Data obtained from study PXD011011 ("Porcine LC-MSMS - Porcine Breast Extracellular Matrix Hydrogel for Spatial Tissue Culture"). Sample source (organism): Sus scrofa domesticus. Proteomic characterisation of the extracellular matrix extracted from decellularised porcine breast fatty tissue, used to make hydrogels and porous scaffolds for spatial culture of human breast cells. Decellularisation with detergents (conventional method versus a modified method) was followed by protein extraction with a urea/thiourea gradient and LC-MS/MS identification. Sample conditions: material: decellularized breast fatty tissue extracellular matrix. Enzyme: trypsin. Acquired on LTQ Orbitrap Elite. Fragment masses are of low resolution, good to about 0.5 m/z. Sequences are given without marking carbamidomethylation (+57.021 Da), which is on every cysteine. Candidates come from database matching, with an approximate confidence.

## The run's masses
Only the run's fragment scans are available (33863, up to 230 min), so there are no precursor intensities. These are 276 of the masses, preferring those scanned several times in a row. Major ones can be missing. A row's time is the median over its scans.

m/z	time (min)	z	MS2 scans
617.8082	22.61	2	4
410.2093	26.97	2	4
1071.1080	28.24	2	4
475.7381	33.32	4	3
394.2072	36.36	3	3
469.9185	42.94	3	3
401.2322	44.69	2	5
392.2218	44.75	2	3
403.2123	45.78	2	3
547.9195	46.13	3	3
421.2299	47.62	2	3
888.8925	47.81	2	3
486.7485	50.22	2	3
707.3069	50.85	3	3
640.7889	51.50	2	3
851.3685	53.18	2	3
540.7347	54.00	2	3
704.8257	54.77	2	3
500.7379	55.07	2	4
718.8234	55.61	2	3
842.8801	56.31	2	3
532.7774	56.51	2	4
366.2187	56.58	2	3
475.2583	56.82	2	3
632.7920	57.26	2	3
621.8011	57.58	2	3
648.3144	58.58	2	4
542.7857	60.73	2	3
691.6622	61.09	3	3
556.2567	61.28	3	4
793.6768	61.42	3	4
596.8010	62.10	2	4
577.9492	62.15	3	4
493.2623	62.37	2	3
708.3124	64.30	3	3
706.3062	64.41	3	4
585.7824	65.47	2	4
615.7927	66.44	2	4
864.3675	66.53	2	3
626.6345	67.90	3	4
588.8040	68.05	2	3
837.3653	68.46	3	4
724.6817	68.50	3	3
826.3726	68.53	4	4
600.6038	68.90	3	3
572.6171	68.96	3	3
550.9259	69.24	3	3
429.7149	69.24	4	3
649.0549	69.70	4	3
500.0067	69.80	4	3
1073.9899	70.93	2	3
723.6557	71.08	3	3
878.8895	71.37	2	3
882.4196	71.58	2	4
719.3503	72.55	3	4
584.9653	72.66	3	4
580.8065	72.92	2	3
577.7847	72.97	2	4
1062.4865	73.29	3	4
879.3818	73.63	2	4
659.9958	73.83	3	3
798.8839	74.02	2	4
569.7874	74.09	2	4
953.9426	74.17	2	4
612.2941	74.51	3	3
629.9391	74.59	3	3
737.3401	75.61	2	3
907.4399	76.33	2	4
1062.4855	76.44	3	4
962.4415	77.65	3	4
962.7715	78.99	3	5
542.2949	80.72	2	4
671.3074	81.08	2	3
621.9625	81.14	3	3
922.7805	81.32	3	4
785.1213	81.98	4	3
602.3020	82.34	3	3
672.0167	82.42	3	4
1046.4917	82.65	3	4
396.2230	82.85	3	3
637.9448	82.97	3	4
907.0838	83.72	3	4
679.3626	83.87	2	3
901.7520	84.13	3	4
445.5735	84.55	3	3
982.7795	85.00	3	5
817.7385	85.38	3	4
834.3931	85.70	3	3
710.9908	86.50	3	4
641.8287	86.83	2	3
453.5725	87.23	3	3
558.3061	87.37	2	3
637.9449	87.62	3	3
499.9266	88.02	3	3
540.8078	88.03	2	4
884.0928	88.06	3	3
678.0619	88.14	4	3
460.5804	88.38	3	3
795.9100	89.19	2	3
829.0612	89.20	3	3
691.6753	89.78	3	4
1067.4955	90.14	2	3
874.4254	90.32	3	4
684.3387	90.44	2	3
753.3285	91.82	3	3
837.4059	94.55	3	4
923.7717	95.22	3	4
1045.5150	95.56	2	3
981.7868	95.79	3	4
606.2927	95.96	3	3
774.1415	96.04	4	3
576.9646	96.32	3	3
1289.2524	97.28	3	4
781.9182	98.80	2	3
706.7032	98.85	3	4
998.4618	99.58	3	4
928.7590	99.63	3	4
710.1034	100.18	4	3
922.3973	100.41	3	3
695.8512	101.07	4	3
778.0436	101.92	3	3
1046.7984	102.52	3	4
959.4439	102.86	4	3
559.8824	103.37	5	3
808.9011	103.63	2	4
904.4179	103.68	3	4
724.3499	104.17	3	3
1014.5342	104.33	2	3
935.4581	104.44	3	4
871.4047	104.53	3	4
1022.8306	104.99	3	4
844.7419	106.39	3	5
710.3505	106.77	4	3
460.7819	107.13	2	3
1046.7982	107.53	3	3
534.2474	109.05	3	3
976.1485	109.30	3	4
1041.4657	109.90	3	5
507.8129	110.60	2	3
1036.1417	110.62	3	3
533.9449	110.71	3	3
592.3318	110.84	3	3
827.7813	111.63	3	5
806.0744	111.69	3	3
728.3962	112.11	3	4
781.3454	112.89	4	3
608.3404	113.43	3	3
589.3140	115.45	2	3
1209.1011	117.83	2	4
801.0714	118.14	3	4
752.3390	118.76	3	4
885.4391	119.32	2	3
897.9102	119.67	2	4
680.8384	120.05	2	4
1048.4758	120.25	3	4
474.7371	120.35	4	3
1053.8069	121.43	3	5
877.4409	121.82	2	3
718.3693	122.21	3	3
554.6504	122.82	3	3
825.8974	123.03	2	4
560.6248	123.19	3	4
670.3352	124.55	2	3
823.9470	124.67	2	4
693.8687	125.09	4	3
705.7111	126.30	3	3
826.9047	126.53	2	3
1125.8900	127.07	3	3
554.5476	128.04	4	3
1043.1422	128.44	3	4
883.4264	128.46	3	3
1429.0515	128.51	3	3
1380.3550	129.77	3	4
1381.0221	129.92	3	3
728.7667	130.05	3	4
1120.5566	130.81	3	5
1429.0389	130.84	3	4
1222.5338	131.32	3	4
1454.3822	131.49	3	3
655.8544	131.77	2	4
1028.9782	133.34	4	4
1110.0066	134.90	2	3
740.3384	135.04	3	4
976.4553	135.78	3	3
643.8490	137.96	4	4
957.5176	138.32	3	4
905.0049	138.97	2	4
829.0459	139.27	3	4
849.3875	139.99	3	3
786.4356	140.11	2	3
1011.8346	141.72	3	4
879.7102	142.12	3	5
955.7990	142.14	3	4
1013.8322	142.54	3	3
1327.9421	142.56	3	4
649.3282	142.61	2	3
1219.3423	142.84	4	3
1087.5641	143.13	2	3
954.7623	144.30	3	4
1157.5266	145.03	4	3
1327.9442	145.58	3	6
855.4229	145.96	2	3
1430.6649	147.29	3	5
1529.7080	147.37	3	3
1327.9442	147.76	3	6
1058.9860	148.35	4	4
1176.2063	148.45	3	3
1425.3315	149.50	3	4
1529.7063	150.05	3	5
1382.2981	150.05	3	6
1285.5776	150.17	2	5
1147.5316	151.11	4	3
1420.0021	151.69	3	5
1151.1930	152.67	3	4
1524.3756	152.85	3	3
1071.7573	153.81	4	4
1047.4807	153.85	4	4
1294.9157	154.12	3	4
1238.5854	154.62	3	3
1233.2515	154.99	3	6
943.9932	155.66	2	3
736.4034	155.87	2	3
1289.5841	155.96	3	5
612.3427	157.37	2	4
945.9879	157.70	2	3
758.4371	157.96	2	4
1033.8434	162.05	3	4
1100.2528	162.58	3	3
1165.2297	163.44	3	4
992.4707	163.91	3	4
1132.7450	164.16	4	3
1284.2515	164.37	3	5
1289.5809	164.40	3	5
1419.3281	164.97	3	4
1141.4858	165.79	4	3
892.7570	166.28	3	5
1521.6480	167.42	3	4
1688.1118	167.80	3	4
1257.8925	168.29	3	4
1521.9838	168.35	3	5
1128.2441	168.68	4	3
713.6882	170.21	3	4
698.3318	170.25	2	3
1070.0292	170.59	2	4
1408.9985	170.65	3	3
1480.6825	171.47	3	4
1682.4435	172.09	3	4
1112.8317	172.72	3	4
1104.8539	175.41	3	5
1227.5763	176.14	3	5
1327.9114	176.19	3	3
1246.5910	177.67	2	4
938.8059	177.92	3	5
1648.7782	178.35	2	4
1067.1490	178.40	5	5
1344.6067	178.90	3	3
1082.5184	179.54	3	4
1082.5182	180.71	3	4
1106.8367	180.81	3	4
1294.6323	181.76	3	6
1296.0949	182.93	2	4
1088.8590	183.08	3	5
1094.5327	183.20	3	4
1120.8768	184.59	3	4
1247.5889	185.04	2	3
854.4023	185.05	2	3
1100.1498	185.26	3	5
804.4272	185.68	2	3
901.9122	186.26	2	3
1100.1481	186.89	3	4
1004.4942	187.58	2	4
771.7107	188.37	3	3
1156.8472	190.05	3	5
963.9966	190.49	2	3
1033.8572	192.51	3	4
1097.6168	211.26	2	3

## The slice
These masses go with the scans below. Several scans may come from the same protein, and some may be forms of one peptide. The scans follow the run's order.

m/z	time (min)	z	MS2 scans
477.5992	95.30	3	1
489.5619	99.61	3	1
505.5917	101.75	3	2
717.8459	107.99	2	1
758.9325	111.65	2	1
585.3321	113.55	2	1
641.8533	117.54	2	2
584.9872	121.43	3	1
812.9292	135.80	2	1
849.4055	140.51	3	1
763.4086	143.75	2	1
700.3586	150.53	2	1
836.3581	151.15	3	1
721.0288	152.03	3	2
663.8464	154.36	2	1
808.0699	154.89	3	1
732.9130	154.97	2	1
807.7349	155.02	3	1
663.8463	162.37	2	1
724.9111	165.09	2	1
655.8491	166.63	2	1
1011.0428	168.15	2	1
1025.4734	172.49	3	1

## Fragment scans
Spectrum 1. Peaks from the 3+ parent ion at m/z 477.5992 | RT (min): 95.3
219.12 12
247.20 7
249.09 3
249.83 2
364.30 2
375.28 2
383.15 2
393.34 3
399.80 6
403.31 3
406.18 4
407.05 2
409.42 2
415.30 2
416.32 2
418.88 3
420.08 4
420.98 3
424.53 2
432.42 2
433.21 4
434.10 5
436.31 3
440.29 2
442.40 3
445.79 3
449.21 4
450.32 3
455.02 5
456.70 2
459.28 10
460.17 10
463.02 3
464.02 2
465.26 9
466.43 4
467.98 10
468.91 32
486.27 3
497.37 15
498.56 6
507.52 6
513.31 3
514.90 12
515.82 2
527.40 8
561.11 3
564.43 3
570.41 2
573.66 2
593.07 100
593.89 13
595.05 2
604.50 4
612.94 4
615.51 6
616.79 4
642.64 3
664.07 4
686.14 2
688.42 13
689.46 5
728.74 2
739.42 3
First choice: FVGVVGM(+15.99)LDPPRK
Certainty: 99%
Protein: Calcium-transporting ATPase (ATP2A1, A0A8D1AY45)
What each peak is: a2 219.12, b2 247.20, b4 403.31, y8 2+ 465.26, b9 2+ 467.98, y4 497.37, y4 isotope 498.56, y9 2+ 514.90, y11 2+ 593.07, b7-H2O 688.42, b7-H2O isotope 689.46

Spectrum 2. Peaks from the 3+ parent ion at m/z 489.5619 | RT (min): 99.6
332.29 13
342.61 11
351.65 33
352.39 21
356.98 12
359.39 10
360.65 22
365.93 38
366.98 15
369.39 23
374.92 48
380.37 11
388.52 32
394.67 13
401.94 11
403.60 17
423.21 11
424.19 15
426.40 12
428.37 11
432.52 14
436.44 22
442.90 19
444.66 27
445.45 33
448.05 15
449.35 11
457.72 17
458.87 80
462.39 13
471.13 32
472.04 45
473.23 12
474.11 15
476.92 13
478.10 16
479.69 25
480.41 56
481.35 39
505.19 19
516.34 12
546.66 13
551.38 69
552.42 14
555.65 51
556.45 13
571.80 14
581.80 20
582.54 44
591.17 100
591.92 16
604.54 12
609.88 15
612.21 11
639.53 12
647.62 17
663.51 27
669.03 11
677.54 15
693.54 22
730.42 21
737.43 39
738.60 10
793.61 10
First choice: unassigned

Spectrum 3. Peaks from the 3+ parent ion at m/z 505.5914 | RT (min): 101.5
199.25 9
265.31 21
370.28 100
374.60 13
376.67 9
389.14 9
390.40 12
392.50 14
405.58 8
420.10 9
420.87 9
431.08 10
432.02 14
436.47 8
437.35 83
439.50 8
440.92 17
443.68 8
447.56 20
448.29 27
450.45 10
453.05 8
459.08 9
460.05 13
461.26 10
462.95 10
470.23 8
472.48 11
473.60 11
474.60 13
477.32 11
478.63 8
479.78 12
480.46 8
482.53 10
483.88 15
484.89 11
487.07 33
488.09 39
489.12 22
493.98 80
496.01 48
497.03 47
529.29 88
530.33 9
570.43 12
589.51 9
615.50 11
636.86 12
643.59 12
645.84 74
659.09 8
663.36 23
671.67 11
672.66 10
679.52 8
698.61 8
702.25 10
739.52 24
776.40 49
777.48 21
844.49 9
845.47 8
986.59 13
First choice: REFDDLPLPEQR
Certainty: 99%
Protein: Calcium-transporting ATPase (ATP2A1, A0A8D1AY45)
What each peak is: y4 2+ 265.31, y6 2+ 370.28, b7 2+ 437.35, b8 2+ 493.98, y4 529.29, y10 2+ 615.50, b5 663.36, y6 739.52, b6 776.40, b6 isotope 777.48, b8 986.59

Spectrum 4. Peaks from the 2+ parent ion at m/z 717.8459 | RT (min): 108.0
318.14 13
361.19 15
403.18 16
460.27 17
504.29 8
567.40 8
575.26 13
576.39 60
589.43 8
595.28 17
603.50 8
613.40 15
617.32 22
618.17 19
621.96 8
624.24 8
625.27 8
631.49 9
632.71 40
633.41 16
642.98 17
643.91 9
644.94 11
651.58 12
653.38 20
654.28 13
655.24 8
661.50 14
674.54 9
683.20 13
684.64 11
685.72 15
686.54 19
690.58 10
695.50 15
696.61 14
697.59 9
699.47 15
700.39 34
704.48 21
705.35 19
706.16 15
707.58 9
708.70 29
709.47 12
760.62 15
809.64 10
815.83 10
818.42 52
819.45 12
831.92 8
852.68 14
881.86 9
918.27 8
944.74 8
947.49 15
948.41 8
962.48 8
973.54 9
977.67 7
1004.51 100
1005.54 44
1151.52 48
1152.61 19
First choice: IGIFGENEDVADR
Certainty: 99%
Protein: Calcium-transporting ATPase (ATP2A1, A0A8D1AY45)
What each peak is: y3 361.19, y4 460.27, y5 575.26, y10 2+ 576.39, a6 589.43, b6 617.32, y11 2+ 632.71, y12 2+ 661.50, y6 704.48, y7 818.42, y7 isotope 819.45, y8 947.49, y8 isotope 948.41, y9 1004.51, y9 isotope 1005.54, y10 1151.52, y10 isotope 1152.61

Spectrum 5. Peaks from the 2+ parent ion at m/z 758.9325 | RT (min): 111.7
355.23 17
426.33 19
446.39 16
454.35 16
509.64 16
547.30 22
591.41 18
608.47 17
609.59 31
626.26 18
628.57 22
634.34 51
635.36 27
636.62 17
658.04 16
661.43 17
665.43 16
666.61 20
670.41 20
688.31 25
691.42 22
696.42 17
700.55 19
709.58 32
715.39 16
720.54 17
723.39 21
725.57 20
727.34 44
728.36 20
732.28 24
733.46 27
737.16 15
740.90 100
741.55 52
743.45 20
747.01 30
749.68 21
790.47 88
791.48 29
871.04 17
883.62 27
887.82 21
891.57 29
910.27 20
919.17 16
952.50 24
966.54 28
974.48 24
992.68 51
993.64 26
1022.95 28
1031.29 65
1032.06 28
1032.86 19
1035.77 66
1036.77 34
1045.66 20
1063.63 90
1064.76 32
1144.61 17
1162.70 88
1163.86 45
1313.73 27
First choice: AIGIVATTGVSTEIGK
Certainty: 99%
Protein: Calcium-transporting ATPase (ATP2A1, A0A8D1AY45)
What each peak is: b4 355.23, a5 426.33, y4 446.39, b5 454.35, y5 547.30, b7-H2O 608.47, y6 634.34, y6 isotope 635.36, b8 727.34, b8 isotope 728.36, y7 733.46, y8 790.47, y8 isotope 791.48, b10 883.62, y9 891.57, y10 992.68, y10 isotope 993.64, y11 1063.63, y11 isotope 1064.76, y12 1162.70, y12 isotope 1163.86, b14 1313.73

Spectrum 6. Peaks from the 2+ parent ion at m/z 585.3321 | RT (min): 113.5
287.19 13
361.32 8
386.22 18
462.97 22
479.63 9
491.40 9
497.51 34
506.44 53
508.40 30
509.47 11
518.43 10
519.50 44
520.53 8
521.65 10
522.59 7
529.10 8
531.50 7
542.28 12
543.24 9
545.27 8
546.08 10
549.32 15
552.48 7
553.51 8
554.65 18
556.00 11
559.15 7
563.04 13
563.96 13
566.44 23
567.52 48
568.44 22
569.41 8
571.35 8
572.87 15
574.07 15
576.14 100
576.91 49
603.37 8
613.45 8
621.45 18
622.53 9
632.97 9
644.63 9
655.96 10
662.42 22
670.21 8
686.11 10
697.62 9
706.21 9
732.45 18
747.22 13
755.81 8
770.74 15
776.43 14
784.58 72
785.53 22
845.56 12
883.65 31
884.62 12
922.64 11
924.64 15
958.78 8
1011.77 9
First choice: GTQVYIFLTK
Certainty: 99%
Protein: Hemopexin (HPX, P50828)
What each peak is: b3 287.19, y3 361.32, b4 386.22, y8-H2O 2+ 497.51, y8 2+ 506.44, y4 508.40, y4 isotope 509.47, b5 549.32, prec-H2O 2+ 576.14, y5 621.45, y5 isotope 622.53, b6 662.42, y6 784.58, y6 isotope 785.53, y7 883.65, y7 isotope 884.62, b8 922.64, y8 1011.77

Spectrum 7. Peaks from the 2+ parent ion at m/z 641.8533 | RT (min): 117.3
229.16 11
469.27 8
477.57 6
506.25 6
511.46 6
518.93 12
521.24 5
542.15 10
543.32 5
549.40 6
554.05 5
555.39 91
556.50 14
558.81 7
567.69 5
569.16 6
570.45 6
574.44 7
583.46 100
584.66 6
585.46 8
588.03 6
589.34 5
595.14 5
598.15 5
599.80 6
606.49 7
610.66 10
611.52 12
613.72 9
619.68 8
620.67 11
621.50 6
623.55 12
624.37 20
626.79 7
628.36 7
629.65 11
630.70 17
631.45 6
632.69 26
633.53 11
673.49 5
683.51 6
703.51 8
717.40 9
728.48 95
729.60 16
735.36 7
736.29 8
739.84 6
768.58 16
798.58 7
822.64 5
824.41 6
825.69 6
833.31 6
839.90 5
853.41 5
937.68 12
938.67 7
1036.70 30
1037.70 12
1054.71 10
First choice: ARDIVPGDIVEV
Certainty: 99%
Protein: Calcium-transporting ATPase (ATP2A1, A0A8D1AY45)
What each peak is: y2-H2O 229.16, b10 2+ 518.93, b5 555.39, b5 isotope 556.50, y5 574.44, b11 2+ 583.46, y11 2+ 606.49, y6 631.45, prec-H2O 2+ 632.69, y7 728.48, y7 isotope 729.60, b8 824.41, b9 937.68, b9 isotope 938.67, b10 1036.70, b10 isotope 1037.70

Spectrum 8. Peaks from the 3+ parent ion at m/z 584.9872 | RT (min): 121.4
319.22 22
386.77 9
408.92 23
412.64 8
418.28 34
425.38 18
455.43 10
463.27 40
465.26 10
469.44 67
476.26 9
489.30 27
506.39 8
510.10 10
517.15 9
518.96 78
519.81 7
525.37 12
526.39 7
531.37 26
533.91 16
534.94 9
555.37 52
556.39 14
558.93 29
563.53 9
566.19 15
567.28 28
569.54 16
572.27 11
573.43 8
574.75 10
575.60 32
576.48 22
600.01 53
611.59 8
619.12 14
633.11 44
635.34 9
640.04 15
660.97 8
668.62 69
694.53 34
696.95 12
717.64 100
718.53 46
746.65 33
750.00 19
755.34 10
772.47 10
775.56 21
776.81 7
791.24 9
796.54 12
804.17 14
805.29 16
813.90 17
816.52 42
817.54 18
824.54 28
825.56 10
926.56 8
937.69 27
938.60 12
Relative to scan 7, this peptide measures about 470.25 Da heavier. Shared peaks include that scan's b5, b8 and b10 2+.
First choice: ARDIVPGDIVEVAVGDK
Certainty: 99%
Protein: Calcium-transporting ATPase (ATP2A1, A0A8D1AY45)
What each peak is: y3 319.22, y8 2+ 408.92, y4 418.28, y9 2+ 465.26, b9 2+ 469.44, y5 489.30, b10 2+ 518.96, b5 555.37, b5 isotope 556.39, y12 2+ 600.01, b12 2+ 633.11, b13 2+ 668.62, b15 2+ 746.65, b16 2+ 804.17, y8 816.52, y8 isotope 817.54, b8 824.54, b8 isotope 825.56

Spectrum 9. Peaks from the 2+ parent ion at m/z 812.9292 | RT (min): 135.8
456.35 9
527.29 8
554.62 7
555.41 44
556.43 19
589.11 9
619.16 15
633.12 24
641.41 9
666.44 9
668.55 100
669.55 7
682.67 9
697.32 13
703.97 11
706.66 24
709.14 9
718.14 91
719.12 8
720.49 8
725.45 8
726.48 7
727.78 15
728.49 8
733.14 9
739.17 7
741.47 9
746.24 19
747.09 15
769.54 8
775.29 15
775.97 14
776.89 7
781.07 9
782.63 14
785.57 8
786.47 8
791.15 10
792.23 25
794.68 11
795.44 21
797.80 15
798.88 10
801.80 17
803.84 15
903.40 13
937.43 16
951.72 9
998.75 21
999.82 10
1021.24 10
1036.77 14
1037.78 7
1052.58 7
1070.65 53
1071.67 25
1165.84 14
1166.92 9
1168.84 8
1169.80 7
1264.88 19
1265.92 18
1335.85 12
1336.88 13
Compared with scan 7, the neutral mass is about 342.15 Da heavier. Recurring here: scan 7's b5 and b10. Moved by the same mass: scan 7's y7 to 1070.65 (y11 here).
First choice: ARDIVPGDIVEVAVGD
Certainty: 99%
Protein: Calcium-transporting ATPase (ATP2A1, A0A8D1AY45)
What each peak is: b4 456.35, b5 555.41, b5 isotope 556.43, b13 2+ 668.55, b14 2+ 718.14, y8 801.80, b10 1036.77, b10 isotope 1037.78, y11-H2O 1052.58, y11 1070.65, y11 isotope 1071.67, b11 1165.84, b11 isotope 1166.92, b12 1264.88, b12 isotope 1265.92, b13 1335.85

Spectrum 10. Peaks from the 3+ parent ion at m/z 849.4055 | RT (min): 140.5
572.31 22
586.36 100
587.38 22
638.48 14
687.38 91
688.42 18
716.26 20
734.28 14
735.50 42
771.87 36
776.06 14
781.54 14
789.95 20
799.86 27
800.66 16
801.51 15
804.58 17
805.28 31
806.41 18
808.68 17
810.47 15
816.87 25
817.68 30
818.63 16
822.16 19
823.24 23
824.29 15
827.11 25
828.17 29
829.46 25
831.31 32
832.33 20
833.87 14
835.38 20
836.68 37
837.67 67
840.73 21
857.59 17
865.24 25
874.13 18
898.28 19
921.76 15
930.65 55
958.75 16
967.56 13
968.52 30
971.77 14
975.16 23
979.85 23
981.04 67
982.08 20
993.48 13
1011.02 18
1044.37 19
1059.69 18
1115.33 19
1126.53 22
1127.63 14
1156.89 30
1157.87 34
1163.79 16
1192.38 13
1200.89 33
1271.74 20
First choice: TTEECLAYFGVSETTGLTPDQVK
Certainty: 99%
Protein: Calcium-transporting ATPase (ATP2A1, A0A8D1AY45)
What each peak is: y5 586.36, y5 isotope 587.38, y12 2+ 638.48, y6 687.38, y6 isotope 688.42, b6-H2O or y14 2+ 716.26, b6 734.28, b13-H2O 2+ 735.50, y15 2+ 789.95, b7 805.28, b7 isotope 806.41, b15-H2O 2+ 836.68, y8 857.59, b16 2+ 874.13, b17 2+ 930.65, b8 968.52, b18 2+ 981.04, y10 1059.69, b22 2+ 1200.89

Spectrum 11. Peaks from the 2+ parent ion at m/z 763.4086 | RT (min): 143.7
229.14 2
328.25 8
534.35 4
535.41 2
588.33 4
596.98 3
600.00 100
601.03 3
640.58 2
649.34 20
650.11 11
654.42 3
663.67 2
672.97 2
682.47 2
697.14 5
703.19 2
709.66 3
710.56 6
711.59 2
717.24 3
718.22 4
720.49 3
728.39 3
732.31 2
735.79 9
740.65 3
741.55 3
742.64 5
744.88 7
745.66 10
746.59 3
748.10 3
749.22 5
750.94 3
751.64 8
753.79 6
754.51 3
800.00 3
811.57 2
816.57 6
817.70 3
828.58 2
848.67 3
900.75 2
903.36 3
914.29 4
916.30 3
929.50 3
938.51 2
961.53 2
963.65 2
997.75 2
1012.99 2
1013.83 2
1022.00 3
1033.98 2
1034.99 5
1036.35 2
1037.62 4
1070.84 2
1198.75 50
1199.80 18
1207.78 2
Relative to scan 8, this peptide measures about 227.14 Da lighter. The peaks in common include scan 8's y8 and y12 2+. Shifted by that mass: scan 8's b5 to 328.25 (b3 here).
First choice: DIVPGDIVEVAVGDK
Certainty: 99%
Protein: Calcium-transporting ATPase (ATP2A1, A0A8D1AY45)
What each peak is: b2 229.14, b3 328.25, y6 588.33, y12 2+ 600.00, y13 2+ 649.34, b7 710.56, b7 isotope 711.59, y8 816.57, y8 isotope 817.70, y9 929.50, b9 938.51, b10 1037.62, y12 1198.75, y12 isotope 1199.80, b12 1207.78

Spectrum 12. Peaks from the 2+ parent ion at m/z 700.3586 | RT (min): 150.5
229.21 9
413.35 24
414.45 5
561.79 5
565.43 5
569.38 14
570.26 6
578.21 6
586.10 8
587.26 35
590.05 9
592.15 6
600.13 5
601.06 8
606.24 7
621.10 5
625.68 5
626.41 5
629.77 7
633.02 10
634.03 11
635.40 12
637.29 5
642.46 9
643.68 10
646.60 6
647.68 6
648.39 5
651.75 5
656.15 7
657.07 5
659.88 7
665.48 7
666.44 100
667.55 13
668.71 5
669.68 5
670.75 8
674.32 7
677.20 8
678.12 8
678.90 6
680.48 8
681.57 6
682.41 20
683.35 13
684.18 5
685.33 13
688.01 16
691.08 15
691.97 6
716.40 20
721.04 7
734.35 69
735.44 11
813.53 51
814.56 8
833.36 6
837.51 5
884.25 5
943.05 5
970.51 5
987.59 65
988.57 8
First choice: SLQEEFPGVPSPL
Certainty: 90%
Protein: Hemopexin (HPX, P50828)
What each peak is: y2 229.21, y4 413.35, y4 isotope 414.45, y6 569.38, b5 587.26, y7-H2O 648.39, y7 666.44, y7 isotope 667.55, b6-H2O 716.40, b6 734.35, b6 isotope 735.44, y8 813.53, b9-NH3 970.51, b9 987.59, b9 isotope 988.57

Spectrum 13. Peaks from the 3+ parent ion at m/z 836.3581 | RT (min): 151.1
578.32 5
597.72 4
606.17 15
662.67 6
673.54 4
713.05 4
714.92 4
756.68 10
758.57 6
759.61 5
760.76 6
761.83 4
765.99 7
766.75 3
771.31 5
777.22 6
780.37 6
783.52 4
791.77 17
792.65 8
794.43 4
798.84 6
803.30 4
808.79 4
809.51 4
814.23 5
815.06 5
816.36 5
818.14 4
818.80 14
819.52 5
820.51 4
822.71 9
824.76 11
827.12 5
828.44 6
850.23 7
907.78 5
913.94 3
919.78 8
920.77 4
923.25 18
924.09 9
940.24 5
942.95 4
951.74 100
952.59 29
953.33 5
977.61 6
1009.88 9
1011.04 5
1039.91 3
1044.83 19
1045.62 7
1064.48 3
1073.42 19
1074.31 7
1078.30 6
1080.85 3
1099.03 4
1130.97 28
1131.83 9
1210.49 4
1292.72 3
First choice: CSDGWGFDASTLDEHGAM(+15.99)LFFK
Certainty: 98%
Protein: Hemopexin (HPX, P50828)
What each peak is: b5 606.17, y12 2+ 713.05, y13 2+ 756.68, y14 2+ 791.77, y16 2+ 923.25, y17 2+ 951.74, y18 2+ 1044.83, y19 2+ 1073.42, y20 2+ 1130.97, y10 1210.49

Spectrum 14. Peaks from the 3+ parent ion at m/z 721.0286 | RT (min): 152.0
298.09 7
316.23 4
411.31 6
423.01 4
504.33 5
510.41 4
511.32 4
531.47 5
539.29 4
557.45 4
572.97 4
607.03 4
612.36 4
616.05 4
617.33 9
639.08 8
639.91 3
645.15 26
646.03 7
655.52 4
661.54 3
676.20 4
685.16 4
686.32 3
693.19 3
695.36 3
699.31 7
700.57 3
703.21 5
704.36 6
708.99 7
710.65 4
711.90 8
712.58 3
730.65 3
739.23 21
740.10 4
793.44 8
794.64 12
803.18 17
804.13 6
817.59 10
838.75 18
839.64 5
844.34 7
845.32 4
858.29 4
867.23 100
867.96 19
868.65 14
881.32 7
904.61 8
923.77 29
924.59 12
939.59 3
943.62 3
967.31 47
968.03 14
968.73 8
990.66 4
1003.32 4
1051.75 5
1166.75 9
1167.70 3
First choice: DLSLGAQGPWTELPWPHEK
Certainty: 99%
Protein: Hemopexin (HPX, P50828)
What each peak is: b3-H2O 298.09, b3 316.23, y4 510.41, b6-H2O 539.29, b6 557.45, y17 3+ 645.15, y12 2+ 739.23, y6 793.44, y13 2+ 803.18, b15-H2O 2+ 817.59, y14 2+ 838.75, y15 2+ 867.23, y16 2+ 923.77, b17 2+ 943.62, y17 2+ 967.31

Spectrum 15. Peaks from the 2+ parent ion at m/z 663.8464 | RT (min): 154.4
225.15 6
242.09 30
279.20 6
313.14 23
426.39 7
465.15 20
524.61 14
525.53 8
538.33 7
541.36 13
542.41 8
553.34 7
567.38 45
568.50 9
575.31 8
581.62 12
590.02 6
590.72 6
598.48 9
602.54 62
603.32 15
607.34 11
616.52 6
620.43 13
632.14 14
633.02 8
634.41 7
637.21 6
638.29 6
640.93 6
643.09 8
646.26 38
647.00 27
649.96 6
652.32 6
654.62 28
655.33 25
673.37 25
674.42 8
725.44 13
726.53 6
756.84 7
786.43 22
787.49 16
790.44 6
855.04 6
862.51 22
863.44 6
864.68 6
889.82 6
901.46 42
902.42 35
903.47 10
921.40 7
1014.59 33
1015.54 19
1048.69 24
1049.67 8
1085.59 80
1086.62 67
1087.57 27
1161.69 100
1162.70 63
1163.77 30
First choice: LQALDLAHWLM(+15.99)
Certainty: 99%
Protein: Calcium-transporting ATPase (ATP2A1, A0A8D1AY45)
What each peak is: b2-NH3 225.15, b2 242.09, y2 279.20, b3 313.14, b4 426.39, y3 465.15, b5 541.36, y10-H2O 2+ 598.48, y10 2+ 607.34, y5 673.37, y5 isotope 674.42, b7 725.44, b7 isotope 726.53, y6 786.43, b8 862.51, b8 isotope 863.44, y7 901.46, y8 1014.59, y8 isotope 1015.54, b9 1048.69, b9 isotope 1049.67, y9 1085.59, y9 isotope 1086.62, b10 1161.69, b10 isotope 1162.70

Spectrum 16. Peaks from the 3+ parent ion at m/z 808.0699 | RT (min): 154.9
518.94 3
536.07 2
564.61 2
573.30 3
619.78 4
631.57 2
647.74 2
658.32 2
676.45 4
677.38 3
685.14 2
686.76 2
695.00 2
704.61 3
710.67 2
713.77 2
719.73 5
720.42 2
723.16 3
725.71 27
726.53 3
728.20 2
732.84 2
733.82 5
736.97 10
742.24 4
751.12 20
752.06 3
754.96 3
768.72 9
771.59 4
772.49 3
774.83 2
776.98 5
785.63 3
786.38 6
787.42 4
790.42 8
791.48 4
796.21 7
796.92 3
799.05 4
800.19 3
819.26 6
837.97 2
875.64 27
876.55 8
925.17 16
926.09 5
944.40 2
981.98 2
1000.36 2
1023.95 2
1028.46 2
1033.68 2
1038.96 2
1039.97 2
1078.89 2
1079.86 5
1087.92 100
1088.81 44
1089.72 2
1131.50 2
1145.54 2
First choice: CSPDLVLTALLSDNHGATYAFR selected as M+1
Certainty: 99%
Protein: Hemopexin (HPX, P50828)
What each peak is: b5 573.30, y11 2+ 619.78, y12 2+ 676.45, y20 3+ 725.71, y14 2+ 768.72, y16 2+ 875.64, y17 2+ 925.17, y20 2+ 1087.92

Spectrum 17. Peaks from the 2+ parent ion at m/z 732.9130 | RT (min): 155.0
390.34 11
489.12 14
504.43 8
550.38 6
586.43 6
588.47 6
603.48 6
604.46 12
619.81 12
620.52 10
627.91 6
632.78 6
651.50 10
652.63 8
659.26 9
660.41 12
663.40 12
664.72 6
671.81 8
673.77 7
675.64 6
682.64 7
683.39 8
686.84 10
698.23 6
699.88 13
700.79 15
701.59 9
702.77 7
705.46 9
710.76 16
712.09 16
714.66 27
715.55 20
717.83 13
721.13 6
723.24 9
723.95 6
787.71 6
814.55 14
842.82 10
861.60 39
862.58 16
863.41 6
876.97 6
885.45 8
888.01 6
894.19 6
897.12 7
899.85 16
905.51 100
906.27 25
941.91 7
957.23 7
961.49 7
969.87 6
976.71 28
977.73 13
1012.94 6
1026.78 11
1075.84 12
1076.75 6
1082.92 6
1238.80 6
First choice: ILYVDPLPM(+15.99)IFK
Certainty: 70%
Competing matches: ILYVDPLP(+15.99)MIFK (confidence 30%)
Protein: Calcium-transporting ATPase (ATP2A1, A0A8D1AY45)
What each peak is (best match): b3 390.34, y8 2+ 489.12, b5-H2O 586.43, b5 604.46, y5 651.50, b6-H2O 683.39, b7 814.55, y7 861.60, y7 isotope 862.58, y8 976.71, y8 isotope 977.73, y10 1238.80

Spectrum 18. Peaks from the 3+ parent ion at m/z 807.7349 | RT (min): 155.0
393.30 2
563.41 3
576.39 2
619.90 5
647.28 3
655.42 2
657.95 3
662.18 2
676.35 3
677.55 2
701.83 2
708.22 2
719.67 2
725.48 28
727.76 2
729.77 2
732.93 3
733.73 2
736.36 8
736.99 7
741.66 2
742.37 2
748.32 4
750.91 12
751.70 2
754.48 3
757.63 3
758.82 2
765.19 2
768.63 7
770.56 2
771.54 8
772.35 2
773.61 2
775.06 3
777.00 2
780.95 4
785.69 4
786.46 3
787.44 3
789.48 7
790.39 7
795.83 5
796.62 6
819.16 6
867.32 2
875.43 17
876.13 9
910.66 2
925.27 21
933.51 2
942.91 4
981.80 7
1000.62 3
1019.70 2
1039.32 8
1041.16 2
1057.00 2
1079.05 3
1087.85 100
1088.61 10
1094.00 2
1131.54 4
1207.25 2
First choice: CSPDLVLTALLSDNHGATYAFR
Certainty: 99%
Protein: Hemopexin (HPX, P50828)
What each peak is: y11 2+ 619.90, y12 2+ 676.35, y20 3+ 725.48, y13 2+ 732.93, y14 2+ 768.63, y16 2+ 875.43, y17 2+ 925.27, b18 2+ 933.51, y20 2+ 1087.85

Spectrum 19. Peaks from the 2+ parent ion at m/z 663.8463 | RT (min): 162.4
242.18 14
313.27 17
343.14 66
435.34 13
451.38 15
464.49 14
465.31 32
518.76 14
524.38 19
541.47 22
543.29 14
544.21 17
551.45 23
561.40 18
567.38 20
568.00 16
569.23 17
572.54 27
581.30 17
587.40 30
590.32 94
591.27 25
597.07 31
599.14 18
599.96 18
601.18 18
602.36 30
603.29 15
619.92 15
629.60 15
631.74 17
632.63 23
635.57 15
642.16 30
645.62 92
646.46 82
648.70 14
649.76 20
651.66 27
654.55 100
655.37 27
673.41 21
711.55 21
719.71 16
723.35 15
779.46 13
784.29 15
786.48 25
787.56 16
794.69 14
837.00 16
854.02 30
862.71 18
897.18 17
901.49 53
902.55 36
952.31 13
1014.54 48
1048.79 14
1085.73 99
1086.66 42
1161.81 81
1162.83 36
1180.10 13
The same precursor as scan 15, but 8 min later. The peaks in common include scan 15's b5, b10, y3, y5, y6, y7, y8 and y9.
First choice: LQALDLAHWLM(+15.99)
Certainty: 99%
Protein: Calcium-transporting ATPase (ATP2A1, A0A8D1AY45)
What each peak is: b2 242.18, b3 313.27, y7 2+ 451.38, y3 465.31, b5-NH3 524.38, b5 541.47, y4 602.36, y4 isotope 603.29, b6 654.55, b6 isotope 655.37, y5 673.41, y6 786.48, y6 isotope 787.56, y7 901.49, y7 isotope 902.55, y8 1014.54, y9 1085.73, y9 isotope 1086.66, b10 1161.81, b10 isotope 1162.83

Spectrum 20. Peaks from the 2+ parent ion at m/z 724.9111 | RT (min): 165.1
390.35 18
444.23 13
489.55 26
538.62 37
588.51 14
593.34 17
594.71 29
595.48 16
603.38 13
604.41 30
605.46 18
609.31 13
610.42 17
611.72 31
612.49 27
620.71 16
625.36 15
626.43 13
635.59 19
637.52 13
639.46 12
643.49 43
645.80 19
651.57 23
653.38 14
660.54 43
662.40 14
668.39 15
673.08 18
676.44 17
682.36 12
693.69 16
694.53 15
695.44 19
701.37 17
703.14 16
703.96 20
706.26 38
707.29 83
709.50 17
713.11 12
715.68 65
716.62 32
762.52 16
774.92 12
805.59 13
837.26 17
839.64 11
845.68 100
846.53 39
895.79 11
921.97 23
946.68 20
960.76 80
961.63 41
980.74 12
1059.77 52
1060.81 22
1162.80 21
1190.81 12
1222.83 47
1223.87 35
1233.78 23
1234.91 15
First choice: ILYVDPLPMIFK
Certainty: 98%
Protein: Calcium-transporting ATPase (ATP2A1, A0A8D1AY45)
What each peak is: b3 390.35, b4 489.55, y4 538.62, b5 604.41, y5 635.59, b6 701.37, prec-H2O 2+ 715.68, y7 845.68, y7 isotope 846.53, y8 960.76, y8 isotope 961.63, y9 1059.77, y9 isotope 1060.81, y10 1222.83, y10 isotope 1223.87

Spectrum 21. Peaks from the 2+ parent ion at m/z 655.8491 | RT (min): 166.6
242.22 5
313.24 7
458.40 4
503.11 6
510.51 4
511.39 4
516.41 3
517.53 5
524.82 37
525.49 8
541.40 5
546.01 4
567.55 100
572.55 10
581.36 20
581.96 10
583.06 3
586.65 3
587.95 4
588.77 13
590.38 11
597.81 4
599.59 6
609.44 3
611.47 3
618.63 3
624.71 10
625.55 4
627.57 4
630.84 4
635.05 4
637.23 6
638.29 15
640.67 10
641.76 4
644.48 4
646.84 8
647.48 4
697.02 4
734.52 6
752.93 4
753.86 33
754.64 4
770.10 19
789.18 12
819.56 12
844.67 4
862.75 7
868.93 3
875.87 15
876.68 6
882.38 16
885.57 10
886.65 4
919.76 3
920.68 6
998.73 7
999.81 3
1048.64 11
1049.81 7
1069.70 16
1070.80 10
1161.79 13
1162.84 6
Compared with scan 19, the neutral mass is about 15.99 Da lighter. Shared peaks include that scan's b2, b3, b5 and b10. Shifted by that mass: scan 19's y7 to 885.57, y8 to 998.73, y9 to 1069.70.
First choice: LQALDLAHWLM
Certainty: 99%
Protein: Calcium-transporting ATPase (ATP2A1, A0A8D1AY45)
What each peak is: b2 242.22, b3 313.24, b9 2+ 524.82, b5 541.40, b10 2+ 581.36, y10-H2O 2+ 590.38, y10 2+ 599.59, prec-H2O 2+ 646.84, b8-H2O 844.67, b8 862.75, y7 885.57, y7 isotope 886.65, y8 998.73, y8 isotope 999.81, b9 1048.64, b9 isotope 1049.81, y9 1069.70, y9 isotope 1070.80, b10 1161.79, b10 isotope 1162.84

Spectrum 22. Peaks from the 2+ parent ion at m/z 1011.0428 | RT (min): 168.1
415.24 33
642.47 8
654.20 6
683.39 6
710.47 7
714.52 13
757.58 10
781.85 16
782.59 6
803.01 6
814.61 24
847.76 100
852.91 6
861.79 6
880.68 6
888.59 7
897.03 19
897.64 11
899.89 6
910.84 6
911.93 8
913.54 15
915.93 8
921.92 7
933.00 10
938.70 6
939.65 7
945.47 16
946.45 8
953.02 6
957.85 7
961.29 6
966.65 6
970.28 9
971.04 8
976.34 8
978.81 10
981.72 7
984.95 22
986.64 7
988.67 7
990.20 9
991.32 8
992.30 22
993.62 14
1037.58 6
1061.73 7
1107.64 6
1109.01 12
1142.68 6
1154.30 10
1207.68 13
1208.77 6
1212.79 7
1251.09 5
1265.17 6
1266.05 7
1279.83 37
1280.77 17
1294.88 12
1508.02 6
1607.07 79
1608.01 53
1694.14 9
Against scan 11, the neutral mass is about 495.27 Da heavier. Recurring here: scan 11's b7, b9, b10 and b12. Moved by the same mass, divided by the ion's charge: that scan's y12 to 1694.14 (y17 here), y12 2+ to 847.76 (y17 2+ here), y13 2+ to 897.03 (y18 2+ here).
First choice: DIVPGDIVEVAVGDKVPADI
Certainty: 75%
Competing matches: DIVPGDIVEVAVGDKVPADL (confidence 20%)
Protein: Calcium-transporting ATPase (ATP2A1, A0A8D1AY45)
What each peak is (best match): y4 415.24, y6 642.47, b7 710.47, y7 757.58, y8 814.61, y17 2+ 847.76, y18 2+ 897.03, a9 910.84, y9 913.54, b9 938.70, y10-H2O 966.65, y10 984.95, b10 1037.58, b12 1207.68, b12 isotope 1208.77, y12 1212.79, y13-NH3 1294.88, b15 1508.02, b16 1607.07, b16 isotope 1608.01, y17 1694.14

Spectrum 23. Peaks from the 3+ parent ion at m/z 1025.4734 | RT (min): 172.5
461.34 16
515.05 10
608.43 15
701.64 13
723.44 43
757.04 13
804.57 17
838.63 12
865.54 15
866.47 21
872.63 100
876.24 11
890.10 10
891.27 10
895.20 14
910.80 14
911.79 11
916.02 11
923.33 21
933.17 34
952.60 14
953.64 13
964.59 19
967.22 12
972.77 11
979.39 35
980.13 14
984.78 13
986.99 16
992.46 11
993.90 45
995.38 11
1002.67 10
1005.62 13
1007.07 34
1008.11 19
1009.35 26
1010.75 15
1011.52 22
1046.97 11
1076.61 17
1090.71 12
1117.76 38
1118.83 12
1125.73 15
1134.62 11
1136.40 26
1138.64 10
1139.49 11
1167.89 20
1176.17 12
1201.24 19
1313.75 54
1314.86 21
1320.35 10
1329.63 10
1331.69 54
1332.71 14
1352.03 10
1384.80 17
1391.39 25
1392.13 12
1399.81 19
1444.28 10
First choice: AGQYDGLVELATICALCNDSSLDFNEAK
Certainty: 90%
Protein: Calcium-transporting ATPase (ATP2A1, A0A8D1AY45)
What each peak is: y4 461.34, y5 608.43, y6 723.44, y13 2+ 757.04, b8 804.57, b16 2+ 838.63, y15 2+ 872.63, y17 2+ 979.39, y9 1010.75, b20 2+ 1076.61, b11 1117.76, b11 isotope 1118.83, y10 1125.73, y20 2+ 1136.40, b13-H2O 1313.75, b13-H2O isotope 1314.86, b13 1331.69, b13 isotope 1332.71, y12 1399.81

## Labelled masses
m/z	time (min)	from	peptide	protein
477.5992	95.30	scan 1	FVGVVGM(+15.99)LDPPRK	ATP2A1
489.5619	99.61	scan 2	not assigned	-
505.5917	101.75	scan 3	REFDDLPLPEQR	ATP2A1
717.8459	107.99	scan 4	IGIFGENEDVADR	ATP2A1
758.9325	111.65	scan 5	AIGIVATTGVSTEIGK	ATP2A1
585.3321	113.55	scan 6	GTQVYIFLTK	HPX
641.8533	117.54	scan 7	ARDIVPGDIVEV	ATP2A1
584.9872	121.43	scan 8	ARDIVPGDIVEVAVGDK	ATP2A1
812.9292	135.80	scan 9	ARDIVPGDIVEVAVGD	ATP2A1
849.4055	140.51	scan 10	TTEECLAYFGVSETTGLTPDQVK	ATP2A1
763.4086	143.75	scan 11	DIVPGDIVEVAVGDK	ATP2A1
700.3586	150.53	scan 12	SLQEEFPGVPSPL	HPX
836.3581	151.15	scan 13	CSDGWGFDASTLDEHGAM(+15.99)LFFK	HPX
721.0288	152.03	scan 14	DLSLGAQGPWTELPWPHEK	HPX
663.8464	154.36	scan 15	LQALDLAHWLM(+15.99)	ATP2A1
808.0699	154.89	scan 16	CSPDLVLTALLSDNHGATYAFR selected as M+1	HPX
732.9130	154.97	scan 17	ILYVDPLPM(+15.99)IFK (site uncertain)	ATP2A1
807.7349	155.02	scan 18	CSPDLVLTALLSDNHGATYAFR	HPX
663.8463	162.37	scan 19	LQALDLAHWLM(+15.99)	ATP2A1
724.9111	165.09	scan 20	ILYVDPLPMIFK	ATP2A1
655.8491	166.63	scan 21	LQALDLAHWLM	ATP2A1
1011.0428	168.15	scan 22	DIVPGDIVEVAVGDKVPADI (I or L uncertain)	ATP2A1
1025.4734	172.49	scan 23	AGQYDGLVELATICALCNDSSLDFNEAK	ATP2A1

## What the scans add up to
- Scans 1, 3, 4, 5, 7, 8, 9, 10, 11, 15, 17, 19, 20, 21, 22 and 23: 13 peptides of Calcium-transporting ATPase (ATP2A1, A0A8D1AY45). These scans cover residues 8-30, 142-163, 219-234, 404-431, 592-604, 638-650, 655-666 and 946-968 of its 1078 residues.
- Scans 6, 12, 13, 14, 16 and 18: 5 peptides of Hemopexin (HPX, P50828). These scans cover residues 52-73, 132-144, 250-271, 316-325 and 377-395 of its 459 residues.